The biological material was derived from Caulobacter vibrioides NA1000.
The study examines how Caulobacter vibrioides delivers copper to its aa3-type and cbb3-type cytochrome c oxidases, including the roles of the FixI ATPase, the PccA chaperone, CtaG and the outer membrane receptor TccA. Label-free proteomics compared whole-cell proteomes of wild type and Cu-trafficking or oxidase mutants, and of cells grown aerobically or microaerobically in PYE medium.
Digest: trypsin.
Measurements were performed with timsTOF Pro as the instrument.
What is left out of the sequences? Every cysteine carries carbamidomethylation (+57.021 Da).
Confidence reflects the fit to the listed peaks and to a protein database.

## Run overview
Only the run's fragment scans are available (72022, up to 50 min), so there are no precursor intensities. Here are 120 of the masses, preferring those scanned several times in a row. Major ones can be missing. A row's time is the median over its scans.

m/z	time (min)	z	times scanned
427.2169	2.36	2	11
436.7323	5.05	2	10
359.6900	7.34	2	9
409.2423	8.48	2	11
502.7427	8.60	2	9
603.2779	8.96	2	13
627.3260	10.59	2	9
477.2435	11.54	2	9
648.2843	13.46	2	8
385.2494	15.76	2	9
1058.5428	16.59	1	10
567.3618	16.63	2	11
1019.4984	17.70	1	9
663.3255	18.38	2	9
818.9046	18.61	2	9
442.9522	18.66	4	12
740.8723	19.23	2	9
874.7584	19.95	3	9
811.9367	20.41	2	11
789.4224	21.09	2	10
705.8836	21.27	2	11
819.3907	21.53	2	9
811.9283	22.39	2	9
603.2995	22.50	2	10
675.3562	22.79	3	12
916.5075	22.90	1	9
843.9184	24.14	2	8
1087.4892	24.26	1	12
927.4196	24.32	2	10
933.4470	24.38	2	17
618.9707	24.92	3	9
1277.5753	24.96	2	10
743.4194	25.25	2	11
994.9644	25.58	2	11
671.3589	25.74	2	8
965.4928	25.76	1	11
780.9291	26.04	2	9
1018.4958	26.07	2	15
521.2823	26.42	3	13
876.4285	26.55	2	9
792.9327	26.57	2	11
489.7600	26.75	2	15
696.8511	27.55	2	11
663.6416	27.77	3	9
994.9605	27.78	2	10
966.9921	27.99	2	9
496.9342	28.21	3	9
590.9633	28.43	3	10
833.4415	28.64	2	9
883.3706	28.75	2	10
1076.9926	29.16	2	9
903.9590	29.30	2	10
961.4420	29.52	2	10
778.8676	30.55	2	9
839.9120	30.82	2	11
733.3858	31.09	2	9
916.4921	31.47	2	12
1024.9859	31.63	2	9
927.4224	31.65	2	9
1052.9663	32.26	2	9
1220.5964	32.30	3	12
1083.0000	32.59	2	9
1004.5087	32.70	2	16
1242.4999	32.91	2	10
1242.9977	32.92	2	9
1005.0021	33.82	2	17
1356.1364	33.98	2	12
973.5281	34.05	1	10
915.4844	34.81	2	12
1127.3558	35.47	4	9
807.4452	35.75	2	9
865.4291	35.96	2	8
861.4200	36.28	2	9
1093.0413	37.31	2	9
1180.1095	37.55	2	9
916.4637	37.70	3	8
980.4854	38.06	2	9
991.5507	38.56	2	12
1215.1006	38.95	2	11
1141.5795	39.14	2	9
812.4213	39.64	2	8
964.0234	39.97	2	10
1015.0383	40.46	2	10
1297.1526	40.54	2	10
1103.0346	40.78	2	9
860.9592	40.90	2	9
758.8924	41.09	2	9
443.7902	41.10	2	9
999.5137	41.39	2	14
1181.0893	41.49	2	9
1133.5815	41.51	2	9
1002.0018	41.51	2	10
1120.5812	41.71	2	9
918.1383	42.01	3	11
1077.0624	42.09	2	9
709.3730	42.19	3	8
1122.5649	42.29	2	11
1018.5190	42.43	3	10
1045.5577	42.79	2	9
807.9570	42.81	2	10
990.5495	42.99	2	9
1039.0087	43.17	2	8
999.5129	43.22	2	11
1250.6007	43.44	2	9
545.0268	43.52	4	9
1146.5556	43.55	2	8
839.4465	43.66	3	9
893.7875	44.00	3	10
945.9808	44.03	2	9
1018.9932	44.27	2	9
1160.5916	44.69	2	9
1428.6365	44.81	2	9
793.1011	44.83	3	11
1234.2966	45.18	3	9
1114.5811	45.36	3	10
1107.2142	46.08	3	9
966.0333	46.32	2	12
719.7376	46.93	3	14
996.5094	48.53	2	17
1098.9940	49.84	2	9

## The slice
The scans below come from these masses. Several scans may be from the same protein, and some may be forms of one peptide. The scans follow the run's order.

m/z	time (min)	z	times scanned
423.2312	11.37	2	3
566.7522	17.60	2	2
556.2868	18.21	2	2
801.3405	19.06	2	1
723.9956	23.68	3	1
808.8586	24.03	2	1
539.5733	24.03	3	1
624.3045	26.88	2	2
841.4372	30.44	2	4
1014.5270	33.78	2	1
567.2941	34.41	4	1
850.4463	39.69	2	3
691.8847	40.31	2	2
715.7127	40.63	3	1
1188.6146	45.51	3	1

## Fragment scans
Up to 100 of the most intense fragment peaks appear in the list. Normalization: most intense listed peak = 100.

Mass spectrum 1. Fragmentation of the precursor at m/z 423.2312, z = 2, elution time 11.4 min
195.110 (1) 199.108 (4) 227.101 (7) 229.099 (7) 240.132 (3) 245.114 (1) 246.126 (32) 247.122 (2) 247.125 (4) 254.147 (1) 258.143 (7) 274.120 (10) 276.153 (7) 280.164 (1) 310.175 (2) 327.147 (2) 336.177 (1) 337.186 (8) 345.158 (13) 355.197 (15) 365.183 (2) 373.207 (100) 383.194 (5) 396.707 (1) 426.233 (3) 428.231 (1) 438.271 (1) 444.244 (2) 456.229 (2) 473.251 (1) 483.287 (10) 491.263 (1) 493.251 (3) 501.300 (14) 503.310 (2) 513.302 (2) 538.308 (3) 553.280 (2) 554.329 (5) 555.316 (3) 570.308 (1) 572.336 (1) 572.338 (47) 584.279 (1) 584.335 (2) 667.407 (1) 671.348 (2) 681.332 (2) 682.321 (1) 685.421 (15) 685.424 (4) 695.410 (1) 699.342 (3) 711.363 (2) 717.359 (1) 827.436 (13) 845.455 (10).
Possible peptides:
* CLAKPEK - 99%
Protein: Conserved hypothetical membrane protein (CCNA_02278, A0A0H3CAA0)
Interpreted peaks: 373.207 y3 | 572.338 y5 | 246.126 a2 | 355.197 y3-H2O | 501.300 y4 | 345.158 b3 | 483.287 y4-H2O | 845.455 precursor | 274.120 b2 | 276.153 y2 | 258.143 y2-H2O | 227.101 internal PE | 554.329 y5-H2O | 685.424 y6 | 199.108 internal PE-CO | 555.316 y5-NH3 | 699.342 b6 | 426.233 internal AKPE | 553.280 b5-NH3 | 681.332 b6-H2O | 327.147 b3-H2O | 671.348 a6 | 456.229 b4-NH3 | 682.321 b6-NH3 | 473.251 b4 | 570.308 b5 | 667.407 y6-H2O

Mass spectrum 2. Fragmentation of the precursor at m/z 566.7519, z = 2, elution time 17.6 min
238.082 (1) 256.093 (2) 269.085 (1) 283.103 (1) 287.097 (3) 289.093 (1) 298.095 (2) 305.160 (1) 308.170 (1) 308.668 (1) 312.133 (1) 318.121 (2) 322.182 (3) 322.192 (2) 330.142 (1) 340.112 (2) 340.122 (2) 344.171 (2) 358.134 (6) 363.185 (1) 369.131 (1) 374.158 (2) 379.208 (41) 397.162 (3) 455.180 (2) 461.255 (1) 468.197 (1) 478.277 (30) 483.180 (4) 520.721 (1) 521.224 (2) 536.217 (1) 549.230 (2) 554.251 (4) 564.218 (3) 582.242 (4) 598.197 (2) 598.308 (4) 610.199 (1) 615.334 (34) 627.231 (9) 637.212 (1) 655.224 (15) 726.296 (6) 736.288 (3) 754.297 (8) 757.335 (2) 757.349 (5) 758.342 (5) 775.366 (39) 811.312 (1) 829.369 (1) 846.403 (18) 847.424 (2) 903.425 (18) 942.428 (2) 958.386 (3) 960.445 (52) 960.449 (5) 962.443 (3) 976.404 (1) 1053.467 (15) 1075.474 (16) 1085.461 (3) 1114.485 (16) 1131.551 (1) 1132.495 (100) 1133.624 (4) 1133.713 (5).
Possible peptides:
* GDGGACHVGFR - 99%
Protein: Phosphoribosyl-AMP cyclohydrolase (hisI, B8GZS0)
Interpreted peaks: 1132.495 precursor | 960.445 y9 | 379.208 y3 | 775.366 y6 | 615.334 y5 | 478.277 y4 | 846.403 y7 | 903.425 y8 | 1075.474 y10 | 655.224 b7 | 627.231 a7 | 754.297 b8 | 726.296 a8 | 358.134 b5 | 758.342 y6-NH3 | 598.308 y5-NH3 | 397.162 internal CHV | 287.097 b4 | 736.288 b8-H2O | 958.386 b10 | 322.192 y2 | 340.122 b5-H2O | 298.095 internal CH | 461.255 y4-NH3 | 811.312 b9 | 308.170 y5++ | 305.160 y2-NH3 | 637.212 b7-H2O | 369.131 internal ACH | 829.369 y7-NH3 | 269.085 b4-H2O | 330.142 a5

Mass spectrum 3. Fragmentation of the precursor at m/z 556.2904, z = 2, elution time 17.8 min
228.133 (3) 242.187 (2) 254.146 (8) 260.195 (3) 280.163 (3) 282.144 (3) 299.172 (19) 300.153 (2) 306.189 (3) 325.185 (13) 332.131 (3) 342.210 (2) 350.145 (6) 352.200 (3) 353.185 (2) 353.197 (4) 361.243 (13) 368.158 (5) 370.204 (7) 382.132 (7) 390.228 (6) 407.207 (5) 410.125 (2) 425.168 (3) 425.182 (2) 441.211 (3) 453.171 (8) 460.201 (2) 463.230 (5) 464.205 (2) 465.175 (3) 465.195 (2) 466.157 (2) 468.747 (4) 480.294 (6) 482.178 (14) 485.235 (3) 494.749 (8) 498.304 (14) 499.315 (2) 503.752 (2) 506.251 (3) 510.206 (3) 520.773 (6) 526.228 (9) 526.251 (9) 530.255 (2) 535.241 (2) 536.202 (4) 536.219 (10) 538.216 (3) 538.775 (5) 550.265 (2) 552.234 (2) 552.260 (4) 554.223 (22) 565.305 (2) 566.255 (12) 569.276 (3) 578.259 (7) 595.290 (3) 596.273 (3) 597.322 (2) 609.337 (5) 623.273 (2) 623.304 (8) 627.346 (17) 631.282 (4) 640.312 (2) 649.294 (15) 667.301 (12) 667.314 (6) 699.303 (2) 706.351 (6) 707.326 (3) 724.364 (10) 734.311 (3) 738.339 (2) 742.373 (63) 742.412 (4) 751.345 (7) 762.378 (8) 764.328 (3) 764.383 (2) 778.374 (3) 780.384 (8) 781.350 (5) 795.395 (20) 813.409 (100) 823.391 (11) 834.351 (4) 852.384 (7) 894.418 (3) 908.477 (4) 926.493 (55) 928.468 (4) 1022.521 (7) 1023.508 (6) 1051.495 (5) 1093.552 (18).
Possible peptides:
* ANLADEHTIK - 99%
Protein: AraC-family transcription regulator FtrA (ftrA, A0A0H3CCD4)
Interpreted peaks: 813.409 y7 | 742.373 y6 | 926.493 y8 | 795.395 y7-H2O | 299.172 b3 | 627.346 y5 | 498.304 y4 | 361.243 y3 | 724.364 y6-H2O | 453.171 internal ADEH | 751.345 b7 | 370.204 b4 | 382.132 internal DEH | 852.384 b8 | 1022.521 y9-H2O | 350.145 internal EHT-H2O | 480.294 y4-H2O | 520.773 y9++ | 1023.508 y9-NH3 | 368.158 internal EHT | 609.337 y5-H2O | 407.207 y7++ | 908.477 y8-H2O | 282.144 b3-NH3 | 260.195 y2 | 734.311 b7-NH3 | 485.235 b5 | 596.273 b6-H2O | 352.200 b4-H2O | 228.133 internal NL | 353.185 b4-NH3 | 242.187 y2-H2O | 300.153 internal LAD

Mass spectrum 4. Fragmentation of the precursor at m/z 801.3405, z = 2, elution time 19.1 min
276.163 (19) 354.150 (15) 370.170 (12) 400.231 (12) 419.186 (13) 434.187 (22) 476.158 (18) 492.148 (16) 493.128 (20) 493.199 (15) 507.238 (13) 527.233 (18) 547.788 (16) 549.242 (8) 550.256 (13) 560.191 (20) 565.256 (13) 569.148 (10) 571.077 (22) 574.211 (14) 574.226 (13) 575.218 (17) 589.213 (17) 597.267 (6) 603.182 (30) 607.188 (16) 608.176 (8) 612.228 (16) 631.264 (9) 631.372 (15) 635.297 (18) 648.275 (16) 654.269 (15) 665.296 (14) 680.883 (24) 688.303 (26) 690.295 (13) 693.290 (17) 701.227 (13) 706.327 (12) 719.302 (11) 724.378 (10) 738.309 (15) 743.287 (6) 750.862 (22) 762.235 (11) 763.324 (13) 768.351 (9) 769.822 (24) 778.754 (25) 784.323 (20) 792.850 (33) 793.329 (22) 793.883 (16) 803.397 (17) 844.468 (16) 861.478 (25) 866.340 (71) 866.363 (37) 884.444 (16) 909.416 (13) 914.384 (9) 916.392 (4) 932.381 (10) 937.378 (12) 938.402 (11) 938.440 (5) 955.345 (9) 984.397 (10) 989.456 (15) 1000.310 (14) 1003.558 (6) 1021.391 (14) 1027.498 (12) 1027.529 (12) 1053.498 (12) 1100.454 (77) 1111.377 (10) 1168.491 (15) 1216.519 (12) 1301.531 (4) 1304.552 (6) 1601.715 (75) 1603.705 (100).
Possible peptides:
* GATASNYACAAQCTR - 99%
Protein: CpaC-related secretion pathway protein CpaI (cpaI, A0A0H3CB91)
Interpreted peaks: 1100.454 y9 | 866.363 y7 | 276.163 y2 | 635.297 y5 | 648.275 b7-NH3 | 665.296 b7 | 1021.391 b11-NH3 | 706.327 y6 | 370.170 b5-H2O | 719.302 b8-NH3 | 1301.531 y11

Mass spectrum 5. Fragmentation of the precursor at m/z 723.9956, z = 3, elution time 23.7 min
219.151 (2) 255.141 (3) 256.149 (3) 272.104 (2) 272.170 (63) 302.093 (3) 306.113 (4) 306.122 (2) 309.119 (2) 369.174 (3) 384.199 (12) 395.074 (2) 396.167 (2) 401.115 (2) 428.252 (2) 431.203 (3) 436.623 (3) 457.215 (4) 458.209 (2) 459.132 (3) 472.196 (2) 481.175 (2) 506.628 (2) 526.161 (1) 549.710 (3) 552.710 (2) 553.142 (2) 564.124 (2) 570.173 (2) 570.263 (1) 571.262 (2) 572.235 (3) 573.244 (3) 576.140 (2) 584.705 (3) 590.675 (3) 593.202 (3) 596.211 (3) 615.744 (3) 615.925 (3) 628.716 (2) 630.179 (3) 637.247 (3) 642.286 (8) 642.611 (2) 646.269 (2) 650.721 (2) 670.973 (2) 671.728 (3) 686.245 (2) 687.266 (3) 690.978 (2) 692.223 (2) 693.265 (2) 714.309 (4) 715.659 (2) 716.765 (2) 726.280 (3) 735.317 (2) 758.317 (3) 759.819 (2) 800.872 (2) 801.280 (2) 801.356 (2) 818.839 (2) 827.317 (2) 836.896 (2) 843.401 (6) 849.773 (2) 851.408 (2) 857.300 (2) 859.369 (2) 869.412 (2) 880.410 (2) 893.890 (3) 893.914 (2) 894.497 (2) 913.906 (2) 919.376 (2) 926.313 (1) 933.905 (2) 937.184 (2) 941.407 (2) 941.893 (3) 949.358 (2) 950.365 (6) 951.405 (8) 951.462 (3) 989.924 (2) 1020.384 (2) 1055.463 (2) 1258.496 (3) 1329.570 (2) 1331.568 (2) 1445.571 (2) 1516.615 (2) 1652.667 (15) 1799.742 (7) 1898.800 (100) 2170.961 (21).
Possible peptides:
* VFHADATHAFDDDRANDPR - 60%
Protein: Dienelactone hydrolase-related protein (CCNA_00085, A0A0H3C4G2), if the peptide is right
Interpreted peaks: 1898.800 b17 | 272.170 y2 | 1652.667 b15-NH3 | 384.199 b3 | 843.401 y7 | 457.215 internal THAF | 255.141 y2-NH3 | 431.203 b8-H2O++ | 893.890 y16++ | 941.407 y8-NH3 | 989.924 b18-NH3++ | 219.151 a2 | 1055.463 y9-H2O | 570.263 b5

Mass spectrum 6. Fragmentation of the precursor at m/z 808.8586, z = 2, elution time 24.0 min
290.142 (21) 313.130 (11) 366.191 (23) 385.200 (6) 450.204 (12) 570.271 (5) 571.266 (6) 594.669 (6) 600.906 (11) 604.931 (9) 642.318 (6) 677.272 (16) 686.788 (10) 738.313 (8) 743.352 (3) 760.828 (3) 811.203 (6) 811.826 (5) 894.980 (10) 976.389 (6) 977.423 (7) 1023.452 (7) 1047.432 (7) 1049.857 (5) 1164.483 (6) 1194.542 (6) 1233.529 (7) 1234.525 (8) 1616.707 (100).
Possible peptides:
* VFHADATHAFDDDR - 90%
Protein: Dienelactone hydrolase-related protein (CCNA_00085, A0A0H3C4G2)
Interpreted peaks: 366.191 b3-H2O | 290.142 y2 | 677.272 y12-NH3++ | 738.313 y6 | 1234.525 y11 M+1 | 1047.432 y9 | 1233.529 y11 | 1194.542 b11-H2O | 570.271 b5

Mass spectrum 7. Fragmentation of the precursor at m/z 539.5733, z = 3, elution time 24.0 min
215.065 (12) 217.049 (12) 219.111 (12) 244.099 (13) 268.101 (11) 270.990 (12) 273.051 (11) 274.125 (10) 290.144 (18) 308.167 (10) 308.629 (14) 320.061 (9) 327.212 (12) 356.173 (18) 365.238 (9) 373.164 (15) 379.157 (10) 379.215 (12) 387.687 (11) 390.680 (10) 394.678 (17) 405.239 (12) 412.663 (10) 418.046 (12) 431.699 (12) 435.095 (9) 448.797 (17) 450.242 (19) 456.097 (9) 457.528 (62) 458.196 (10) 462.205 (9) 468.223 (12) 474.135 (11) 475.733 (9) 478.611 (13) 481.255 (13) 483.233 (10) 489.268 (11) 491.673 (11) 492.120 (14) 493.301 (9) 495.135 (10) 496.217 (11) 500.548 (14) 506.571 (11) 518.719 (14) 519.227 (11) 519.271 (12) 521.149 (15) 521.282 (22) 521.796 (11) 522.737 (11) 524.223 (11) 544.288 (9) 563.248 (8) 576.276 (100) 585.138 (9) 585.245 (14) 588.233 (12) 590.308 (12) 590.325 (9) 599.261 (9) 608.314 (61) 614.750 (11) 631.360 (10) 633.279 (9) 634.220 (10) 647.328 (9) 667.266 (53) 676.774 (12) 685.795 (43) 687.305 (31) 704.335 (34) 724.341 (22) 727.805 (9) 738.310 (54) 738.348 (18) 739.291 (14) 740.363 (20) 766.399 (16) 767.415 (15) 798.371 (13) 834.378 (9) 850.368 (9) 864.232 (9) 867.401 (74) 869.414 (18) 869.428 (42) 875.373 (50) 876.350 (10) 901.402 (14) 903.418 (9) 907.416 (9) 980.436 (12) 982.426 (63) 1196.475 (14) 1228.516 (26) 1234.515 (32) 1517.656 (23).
Possible peptides:
* VFHADATHAFDDDR - 99%
Protein: Dienelactone hydrolase-related protein (CCNA_00085, A0A0H3C4G2)
Interpreted peaks: 457.528 y12+++ | 738.310 y6 | 667.266 y5 | 875.373 y7 | 685.795 y12++ | 1517.656 y13 | 724.341 b7-H2O | 290.144 y2 | 676.774 y12-H2O++ | 524.223 y9++ | 475.733 b9++

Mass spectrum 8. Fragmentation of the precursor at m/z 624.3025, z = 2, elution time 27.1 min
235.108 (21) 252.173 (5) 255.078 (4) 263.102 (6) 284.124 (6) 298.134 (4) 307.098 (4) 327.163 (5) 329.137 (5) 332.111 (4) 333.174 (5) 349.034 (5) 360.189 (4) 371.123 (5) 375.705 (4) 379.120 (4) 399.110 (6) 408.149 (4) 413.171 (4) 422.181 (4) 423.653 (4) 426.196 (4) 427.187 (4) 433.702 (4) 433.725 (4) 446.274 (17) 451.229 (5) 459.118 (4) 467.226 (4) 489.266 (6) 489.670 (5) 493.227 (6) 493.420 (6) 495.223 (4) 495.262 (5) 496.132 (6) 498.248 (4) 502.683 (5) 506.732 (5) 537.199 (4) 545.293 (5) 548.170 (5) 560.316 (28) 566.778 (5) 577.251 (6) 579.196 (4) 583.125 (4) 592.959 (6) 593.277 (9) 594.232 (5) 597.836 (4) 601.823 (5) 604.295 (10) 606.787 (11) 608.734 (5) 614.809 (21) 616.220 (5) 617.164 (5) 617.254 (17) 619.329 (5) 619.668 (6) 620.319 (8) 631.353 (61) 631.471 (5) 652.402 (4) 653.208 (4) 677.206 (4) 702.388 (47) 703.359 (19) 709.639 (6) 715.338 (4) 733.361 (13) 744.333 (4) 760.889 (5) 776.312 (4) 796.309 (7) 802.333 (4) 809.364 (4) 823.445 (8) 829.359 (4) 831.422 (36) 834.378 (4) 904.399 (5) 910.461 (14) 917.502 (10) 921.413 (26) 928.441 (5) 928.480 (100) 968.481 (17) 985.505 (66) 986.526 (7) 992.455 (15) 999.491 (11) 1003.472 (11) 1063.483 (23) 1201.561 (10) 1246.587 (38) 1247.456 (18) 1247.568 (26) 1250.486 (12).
Possible peptides:
* DFGPEAANTVAR - 99%
Protein: AraC-family transcription regulator FtrA (ftrA, A0A0H3CCD4)
Interpreted peaks: 928.480 y9 | 985.505 y10 | 631.353 y6 | 702.388 y7 | 831.422 y8 | 560.316 y5 | 235.108 a2 | 968.481 y10-NH3 | 617.254 b6 | 446.274 y4 | 910.461 y9-H2O | 284.124 internal GPE | 263.102 b2 | 802.333 b8
Probable second peptide in the scan: DDTTIVDGVGEK (2+), giving 332.111 b3 | 333.174 y3 | 489.266 y5 | 604.295 y6 | 703.359 y7

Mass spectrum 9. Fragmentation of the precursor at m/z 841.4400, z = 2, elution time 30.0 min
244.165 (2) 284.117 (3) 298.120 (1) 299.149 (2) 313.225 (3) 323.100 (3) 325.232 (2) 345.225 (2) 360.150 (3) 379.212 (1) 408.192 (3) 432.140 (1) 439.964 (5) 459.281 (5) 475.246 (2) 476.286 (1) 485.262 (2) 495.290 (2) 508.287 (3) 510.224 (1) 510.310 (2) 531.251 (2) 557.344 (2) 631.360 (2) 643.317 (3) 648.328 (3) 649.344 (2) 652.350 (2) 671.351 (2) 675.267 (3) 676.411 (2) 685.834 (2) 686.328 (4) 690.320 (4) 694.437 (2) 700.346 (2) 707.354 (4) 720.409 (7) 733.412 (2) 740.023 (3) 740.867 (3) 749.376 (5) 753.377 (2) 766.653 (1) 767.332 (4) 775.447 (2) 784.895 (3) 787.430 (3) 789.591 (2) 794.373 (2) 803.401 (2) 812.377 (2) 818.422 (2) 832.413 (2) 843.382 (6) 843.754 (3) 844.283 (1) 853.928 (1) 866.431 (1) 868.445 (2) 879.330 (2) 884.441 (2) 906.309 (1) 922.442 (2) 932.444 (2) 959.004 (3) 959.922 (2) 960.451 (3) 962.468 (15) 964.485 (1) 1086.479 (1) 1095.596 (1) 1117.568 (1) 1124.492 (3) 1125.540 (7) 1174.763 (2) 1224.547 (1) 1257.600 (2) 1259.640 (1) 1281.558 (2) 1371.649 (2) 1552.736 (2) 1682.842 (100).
Possible peptides:
* LAKPFYPGATTAMGTR - 90%
Protein: NADH-ubiquinone oxidoreductase (CCNA_03538, A0A0H3CF78)
Interpreted peaks: 962.468 y10 | 1125.540 y11 | 720.409 b6 | 749.376 y14++ | 313.225 b3 | 740.867 y14-NH3++ | 784.895 y15++ | 557.344 b5

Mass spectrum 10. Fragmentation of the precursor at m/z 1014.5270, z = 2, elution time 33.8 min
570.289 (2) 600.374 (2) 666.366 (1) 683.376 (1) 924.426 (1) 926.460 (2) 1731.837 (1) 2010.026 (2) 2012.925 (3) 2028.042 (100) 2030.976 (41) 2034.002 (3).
Possible peptides:
* KN[Ammonia-loss]GSTVIAGDGQVSMGPTVVK - 35%
Protein: ATP-dependent protease subunit HslV (hslV, Q9A239), if the peptide is right
Interpreted peaks: 2028.042 precursor | 570.289 b6 | 600.374 y6 | 926.460 b10 | 683.376 b7

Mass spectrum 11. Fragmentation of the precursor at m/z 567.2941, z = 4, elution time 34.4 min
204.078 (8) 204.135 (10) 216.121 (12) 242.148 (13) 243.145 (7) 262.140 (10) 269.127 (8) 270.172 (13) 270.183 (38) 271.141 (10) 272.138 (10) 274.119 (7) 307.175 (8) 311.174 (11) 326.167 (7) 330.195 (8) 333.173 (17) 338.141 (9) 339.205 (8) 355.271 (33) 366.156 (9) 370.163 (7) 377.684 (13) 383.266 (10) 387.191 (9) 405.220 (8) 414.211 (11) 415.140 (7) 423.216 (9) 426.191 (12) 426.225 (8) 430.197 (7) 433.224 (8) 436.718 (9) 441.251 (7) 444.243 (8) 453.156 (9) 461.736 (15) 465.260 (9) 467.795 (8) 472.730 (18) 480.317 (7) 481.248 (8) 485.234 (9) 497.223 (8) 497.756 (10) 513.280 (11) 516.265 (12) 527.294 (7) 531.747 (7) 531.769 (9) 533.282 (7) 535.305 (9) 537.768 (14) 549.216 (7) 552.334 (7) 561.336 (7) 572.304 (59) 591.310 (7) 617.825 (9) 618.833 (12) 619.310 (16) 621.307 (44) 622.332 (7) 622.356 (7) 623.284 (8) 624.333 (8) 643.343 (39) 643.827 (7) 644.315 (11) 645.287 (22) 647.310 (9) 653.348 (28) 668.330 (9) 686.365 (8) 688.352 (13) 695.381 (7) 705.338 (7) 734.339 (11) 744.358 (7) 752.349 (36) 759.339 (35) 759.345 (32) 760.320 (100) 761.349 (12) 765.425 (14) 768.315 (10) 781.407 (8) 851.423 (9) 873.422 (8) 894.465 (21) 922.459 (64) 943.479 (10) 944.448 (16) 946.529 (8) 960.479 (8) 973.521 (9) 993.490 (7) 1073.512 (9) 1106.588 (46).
Possible peptides:
* QPVHAEDLAAGALAAAHAPAAADK - 90%
Protein: NADH-ubiquinone oxidoreductase (CCNA_03538, A0A0H3CF78)
Interpreted peaks: 760.320 b7-NH3 | 922.459 y10 | 572.304 y6 | 1106.588 y12 | 643.343 y7 | 759.339 b7-H2O | 653.348 y15++ | 645.287 b6-NH3 | 894.465 y20-NH3++ | 472.730 b9-NH3++ | 333.173 y3 | 944.448 b9-NH3 | 461.736 y10++ | 242.148 internal GAL | 516.265 b5-NH3 | 644.315 b6-H2O | 262.140 y2 | 271.141 internal AAGA | 943.479 b9-H2O | 387.191 y4-NH3 | 436.718 b8-H2O++ | 851.423 y9 | 617.825 y14++ | 307.175 b3-H2O | 873.422 b8-NH3 | 426.225 y9++ | 444.243 b4-H2O | 481.248 b9++ | 533.282 b5

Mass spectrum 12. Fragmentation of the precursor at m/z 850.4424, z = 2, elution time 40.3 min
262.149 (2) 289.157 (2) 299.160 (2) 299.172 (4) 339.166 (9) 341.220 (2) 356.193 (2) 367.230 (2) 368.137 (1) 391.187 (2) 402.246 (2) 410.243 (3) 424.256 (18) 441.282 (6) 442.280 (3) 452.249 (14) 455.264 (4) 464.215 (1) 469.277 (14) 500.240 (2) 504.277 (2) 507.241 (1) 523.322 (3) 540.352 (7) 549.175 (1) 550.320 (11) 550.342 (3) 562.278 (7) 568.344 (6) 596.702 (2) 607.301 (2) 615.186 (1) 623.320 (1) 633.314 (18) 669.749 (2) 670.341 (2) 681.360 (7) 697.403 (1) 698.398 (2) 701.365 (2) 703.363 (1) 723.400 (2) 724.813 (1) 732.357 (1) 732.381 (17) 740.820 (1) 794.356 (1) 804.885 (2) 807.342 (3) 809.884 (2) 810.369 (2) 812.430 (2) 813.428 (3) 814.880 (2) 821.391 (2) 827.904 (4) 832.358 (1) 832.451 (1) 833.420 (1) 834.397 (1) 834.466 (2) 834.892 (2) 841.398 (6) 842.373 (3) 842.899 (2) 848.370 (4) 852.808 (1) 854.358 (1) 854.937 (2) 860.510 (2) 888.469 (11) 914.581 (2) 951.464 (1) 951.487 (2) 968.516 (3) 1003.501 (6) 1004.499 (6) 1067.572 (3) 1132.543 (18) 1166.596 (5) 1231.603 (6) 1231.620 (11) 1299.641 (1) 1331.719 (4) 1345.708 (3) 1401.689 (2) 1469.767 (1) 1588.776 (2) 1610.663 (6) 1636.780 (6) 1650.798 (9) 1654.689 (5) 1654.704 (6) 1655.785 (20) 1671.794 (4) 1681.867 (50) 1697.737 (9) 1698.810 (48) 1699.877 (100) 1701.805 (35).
Possible peptides:
* QGLGIVEDGVVACLGGR - 99%
Protein: Imidazolonepropionase (hutI, B8H2S2)
Interpreted peaks: 1699.877 precursor | 1132.543 y11 | 633.314 y6 | 732.381 y7 | 452.249 b5-NH3 | 469.277 b5 | 888.469 y9 | 339.166 b4-NH3 | 562.278 y5 | 540.352 a6 | 1231.603 y12 | 441.282 a5 | 1004.499 y10 M+1 | 568.344 b6 | 1003.501 y10 | 299.172 b3 | 1067.572 b11 | 550.342 b6-H2O | 968.516 b10 | 356.193 b4 | 951.487 b10-NH3 | 341.220 internal GLGI | 402.246 y4 | 607.301 y12-H2O++ | 701.365 y14++

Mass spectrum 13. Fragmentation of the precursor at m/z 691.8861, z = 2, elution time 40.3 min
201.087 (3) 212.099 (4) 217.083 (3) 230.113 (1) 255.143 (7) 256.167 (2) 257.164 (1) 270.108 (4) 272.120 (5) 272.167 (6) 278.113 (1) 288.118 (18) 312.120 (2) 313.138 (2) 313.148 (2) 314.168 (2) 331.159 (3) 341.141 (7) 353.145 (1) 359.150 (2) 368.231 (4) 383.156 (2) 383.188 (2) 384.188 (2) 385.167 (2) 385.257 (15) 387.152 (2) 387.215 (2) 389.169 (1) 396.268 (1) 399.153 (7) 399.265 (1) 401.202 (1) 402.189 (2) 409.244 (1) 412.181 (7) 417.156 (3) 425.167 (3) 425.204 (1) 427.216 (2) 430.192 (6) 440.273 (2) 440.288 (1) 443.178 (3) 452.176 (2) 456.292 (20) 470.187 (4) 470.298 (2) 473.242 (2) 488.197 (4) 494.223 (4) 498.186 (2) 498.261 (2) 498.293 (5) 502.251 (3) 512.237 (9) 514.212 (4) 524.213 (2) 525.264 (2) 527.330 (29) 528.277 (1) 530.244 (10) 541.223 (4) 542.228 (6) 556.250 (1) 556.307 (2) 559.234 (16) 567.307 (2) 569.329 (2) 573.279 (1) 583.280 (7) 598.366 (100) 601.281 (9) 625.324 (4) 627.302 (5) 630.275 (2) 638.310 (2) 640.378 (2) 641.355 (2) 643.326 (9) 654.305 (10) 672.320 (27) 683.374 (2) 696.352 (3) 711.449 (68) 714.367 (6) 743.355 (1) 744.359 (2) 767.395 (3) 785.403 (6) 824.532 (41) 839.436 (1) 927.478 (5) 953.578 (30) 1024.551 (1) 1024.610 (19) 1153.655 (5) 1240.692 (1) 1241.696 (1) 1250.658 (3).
Possible peptides:
* AASEAELIAAALPR - 99%
Protein: Imidazolonepropionase (hutI, B8H2S2)
Interpreted peaks: 598.366 y6 | 711.449 y7 | 824.532 y8 | 953.578 y9 | 527.330 y5 | 672.320 b7 | 456.292 y4 | 1024.610 y10 | 288.118 internal ASE | 559.234 b6 | 385.257 y3 | 654.305 b7-H2O | 341.141 b4-H2O | 412.181 b5-H2O | 255.143 y2-NH3 | 785.403 b8 | 430.192 b5 | 272.167 y2 | 1153.655 y11 | 927.478 b10 | 270.108 internal ASE-H2O | 368.231 y3-NH3 | 541.223 b6-H2O | 767.395 b8-H2O | 201.087 internal EA | 217.083 internal SE | 314.168 internal AEL | 683.374 precursor-NH3++ | 256.167 internal IAA | 1241.696 y12 M+1 | 1240.692 y12 | 230.113 b3

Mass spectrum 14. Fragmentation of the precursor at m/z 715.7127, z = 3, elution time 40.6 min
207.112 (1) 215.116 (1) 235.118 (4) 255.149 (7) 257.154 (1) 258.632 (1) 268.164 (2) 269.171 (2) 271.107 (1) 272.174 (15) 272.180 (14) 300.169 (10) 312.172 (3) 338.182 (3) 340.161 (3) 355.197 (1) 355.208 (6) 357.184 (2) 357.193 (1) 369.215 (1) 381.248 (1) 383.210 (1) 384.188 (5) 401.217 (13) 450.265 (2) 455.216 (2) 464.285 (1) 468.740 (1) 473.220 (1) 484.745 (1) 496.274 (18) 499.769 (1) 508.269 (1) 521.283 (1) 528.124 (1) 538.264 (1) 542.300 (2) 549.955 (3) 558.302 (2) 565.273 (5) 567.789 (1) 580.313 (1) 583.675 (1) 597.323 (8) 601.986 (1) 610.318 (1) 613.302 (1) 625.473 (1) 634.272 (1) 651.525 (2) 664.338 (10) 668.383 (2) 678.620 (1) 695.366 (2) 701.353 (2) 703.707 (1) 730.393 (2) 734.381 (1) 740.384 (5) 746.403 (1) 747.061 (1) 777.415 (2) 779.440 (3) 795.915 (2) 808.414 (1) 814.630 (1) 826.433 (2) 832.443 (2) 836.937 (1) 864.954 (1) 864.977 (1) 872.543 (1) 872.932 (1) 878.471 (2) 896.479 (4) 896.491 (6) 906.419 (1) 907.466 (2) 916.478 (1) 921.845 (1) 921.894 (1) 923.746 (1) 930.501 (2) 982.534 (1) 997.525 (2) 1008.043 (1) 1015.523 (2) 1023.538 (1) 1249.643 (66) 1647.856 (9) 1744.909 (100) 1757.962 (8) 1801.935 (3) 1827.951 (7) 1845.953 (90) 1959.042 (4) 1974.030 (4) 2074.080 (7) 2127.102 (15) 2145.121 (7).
Possible peptides:
* WITPGLIDPHTHLVFAGDR - 99%
Protein: Imidazolonepropionase (hutI, B8H2S2)
Interpreted peaks: 1744.909 y16 | 1845.953 y17 | 1249.643 y11 | 496.274 internal PGLID | 272.174 a2 | 401.217 b3 | 300.169 b2 | 664.338 y6 | 1647.856 y15 | 2145.121 precursor | 1827.951 y17-H2O | 896.491 b8 | 565.273 y5 | 896.479 y8-H2O | 235.118 internal PH | 1959.042 y18 | 668.383 b6 | 777.415 y7 | 795.915 y14++ | 268.164 internal PGL | 1015.523 y9 | 997.525 y9-H2O | 878.471 b8-H2O | 381.248 internal PGLI | 508.269 y9++ | 383.210 b3-H2O | 369.215 internal ITPG | 567.789 y10-H2O++

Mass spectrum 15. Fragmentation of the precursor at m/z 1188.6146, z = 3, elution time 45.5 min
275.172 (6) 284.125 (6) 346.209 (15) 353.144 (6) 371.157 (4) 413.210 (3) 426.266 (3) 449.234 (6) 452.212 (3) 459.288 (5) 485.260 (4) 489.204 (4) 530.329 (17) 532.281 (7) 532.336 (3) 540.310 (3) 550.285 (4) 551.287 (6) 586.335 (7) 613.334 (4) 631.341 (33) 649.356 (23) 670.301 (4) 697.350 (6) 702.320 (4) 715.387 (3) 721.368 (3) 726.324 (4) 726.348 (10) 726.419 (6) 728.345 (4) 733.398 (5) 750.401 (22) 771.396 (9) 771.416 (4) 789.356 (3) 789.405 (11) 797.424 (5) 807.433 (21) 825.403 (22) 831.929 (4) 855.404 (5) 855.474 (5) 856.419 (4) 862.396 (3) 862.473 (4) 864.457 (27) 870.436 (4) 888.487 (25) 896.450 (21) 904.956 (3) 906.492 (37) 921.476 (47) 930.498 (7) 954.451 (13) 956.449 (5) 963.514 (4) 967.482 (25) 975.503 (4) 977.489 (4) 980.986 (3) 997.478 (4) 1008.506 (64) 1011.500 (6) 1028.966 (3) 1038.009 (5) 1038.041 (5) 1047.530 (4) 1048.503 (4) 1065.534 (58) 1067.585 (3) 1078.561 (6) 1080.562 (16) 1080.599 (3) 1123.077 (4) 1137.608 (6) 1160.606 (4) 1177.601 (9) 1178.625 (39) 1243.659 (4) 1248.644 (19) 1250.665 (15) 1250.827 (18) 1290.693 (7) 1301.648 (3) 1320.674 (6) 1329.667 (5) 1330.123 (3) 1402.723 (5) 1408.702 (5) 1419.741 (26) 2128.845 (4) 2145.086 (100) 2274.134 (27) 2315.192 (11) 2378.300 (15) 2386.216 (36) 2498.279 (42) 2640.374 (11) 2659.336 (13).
Possible peptides:
* TAIYTVTGVGDVLEPGESLGGGAVAAIGSGGNYALAAGK - 99%
Protein: ATP-dependent protease subunit HslV (hslV, Q9A239)
Interpreted peaks: 2145.086 b23 | 1008.506 y11 | 1065.534 y12 | 921.476 y10 | 1178.625 y13 | 906.492 b9 | 2386.216 b26 | 631.341 b6-H2O | 2274.134 y26 | 864.457 y9 | 1419.741 b14 | 888.487 b9-H2O | 649.356 b6 | 750.401 b7 | 807.433 b8 | 530.329 y6 | 346.209 y4 | 789.405 b8-H2O | 2315.192 b25 | 1177.601 b12 | 532.281 b5-H2O | 1290.693 b13 | 275.172 y3 | 284.125 internal EPG | 449.234 b4 | 1320.674 y15 | 459.288 y5 | 1402.723 y16-NH3 | 1329.667 y30++ | 550.285 b5 | 1047.530 y12-H2O | 1243.659 y28++ | 963.514 b10 | 1048.503 y12-NH3 | 371.157 internal PGES | 1160.606 y13-H2O

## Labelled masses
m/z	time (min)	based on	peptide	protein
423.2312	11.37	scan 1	CLAKPEK	Conserved hypothetical membrane protein (A0A0H3CAA0)
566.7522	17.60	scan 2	GDGGACHVGFR	hisI
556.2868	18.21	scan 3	ANLADEHTIK	ftrA
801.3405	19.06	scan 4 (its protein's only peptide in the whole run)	GATASNYACAAQCTR	cpaI (rests on one peptide)
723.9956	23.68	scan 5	VFHADATHAFDDDRANDPR (uncertain)	Dienelactone hydrolase-related protein (A0A0H3C4G2), if the peptide is right
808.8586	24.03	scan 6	VFHADATHAFDDDR	Dienelactone hydrolase-related protein (A0A0H3C4G2)
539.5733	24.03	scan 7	VFHADATHAFDDDR	Dienelactone hydrolase-related protein (A0A0H3C4G2)
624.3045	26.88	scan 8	DFGPEAANTVAR	ftrA
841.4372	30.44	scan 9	LAKPFYPGATTAMGTR	NADH-ubiquinone oxidoreductase (A0A0H3CF78)
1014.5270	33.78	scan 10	KN[Ammonia-loss]GSTVIAGDGQVSMGPTVVK (only a guess)	hslV, if the peptide is right
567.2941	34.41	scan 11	QPVHAEDLAAGALAAAHAPAAADK	NADH-ubiquinone oxidoreductase (A0A0H3CF78)
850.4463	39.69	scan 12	QGLGIVEDGVVACLGGR	hutI
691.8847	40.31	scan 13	AASEAELIAAALPR	hutI
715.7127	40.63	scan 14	WITPGLIDPHTHLVFAGDR	hutI
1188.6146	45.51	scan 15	TAIYTVTGVGDVLEPGESLGGGAVAAIGSGGNYALAAGK	hslV

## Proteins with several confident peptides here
- Scans 3 and 8: 2 peptides of AraC-family transcription regulator FtrA (ftrA, A0A0H3CCD4). These scans cover residues 177-188 and 226-235 of its 319 residues.
- Scans 9 and 11: 2 peptides of NADH-ubiquinone oxidoreductase (CCNA_03538, A0A0H3CF78). These scans cover residues 178-201 and 244-259 of its 289 residues.
- Scans 12, 13 and 14: 3 peptides of Imidazolonepropionase (hutI, B8H2S2). These scans cover residues 20-36, 61-79 and 111-124 of its 401 residues.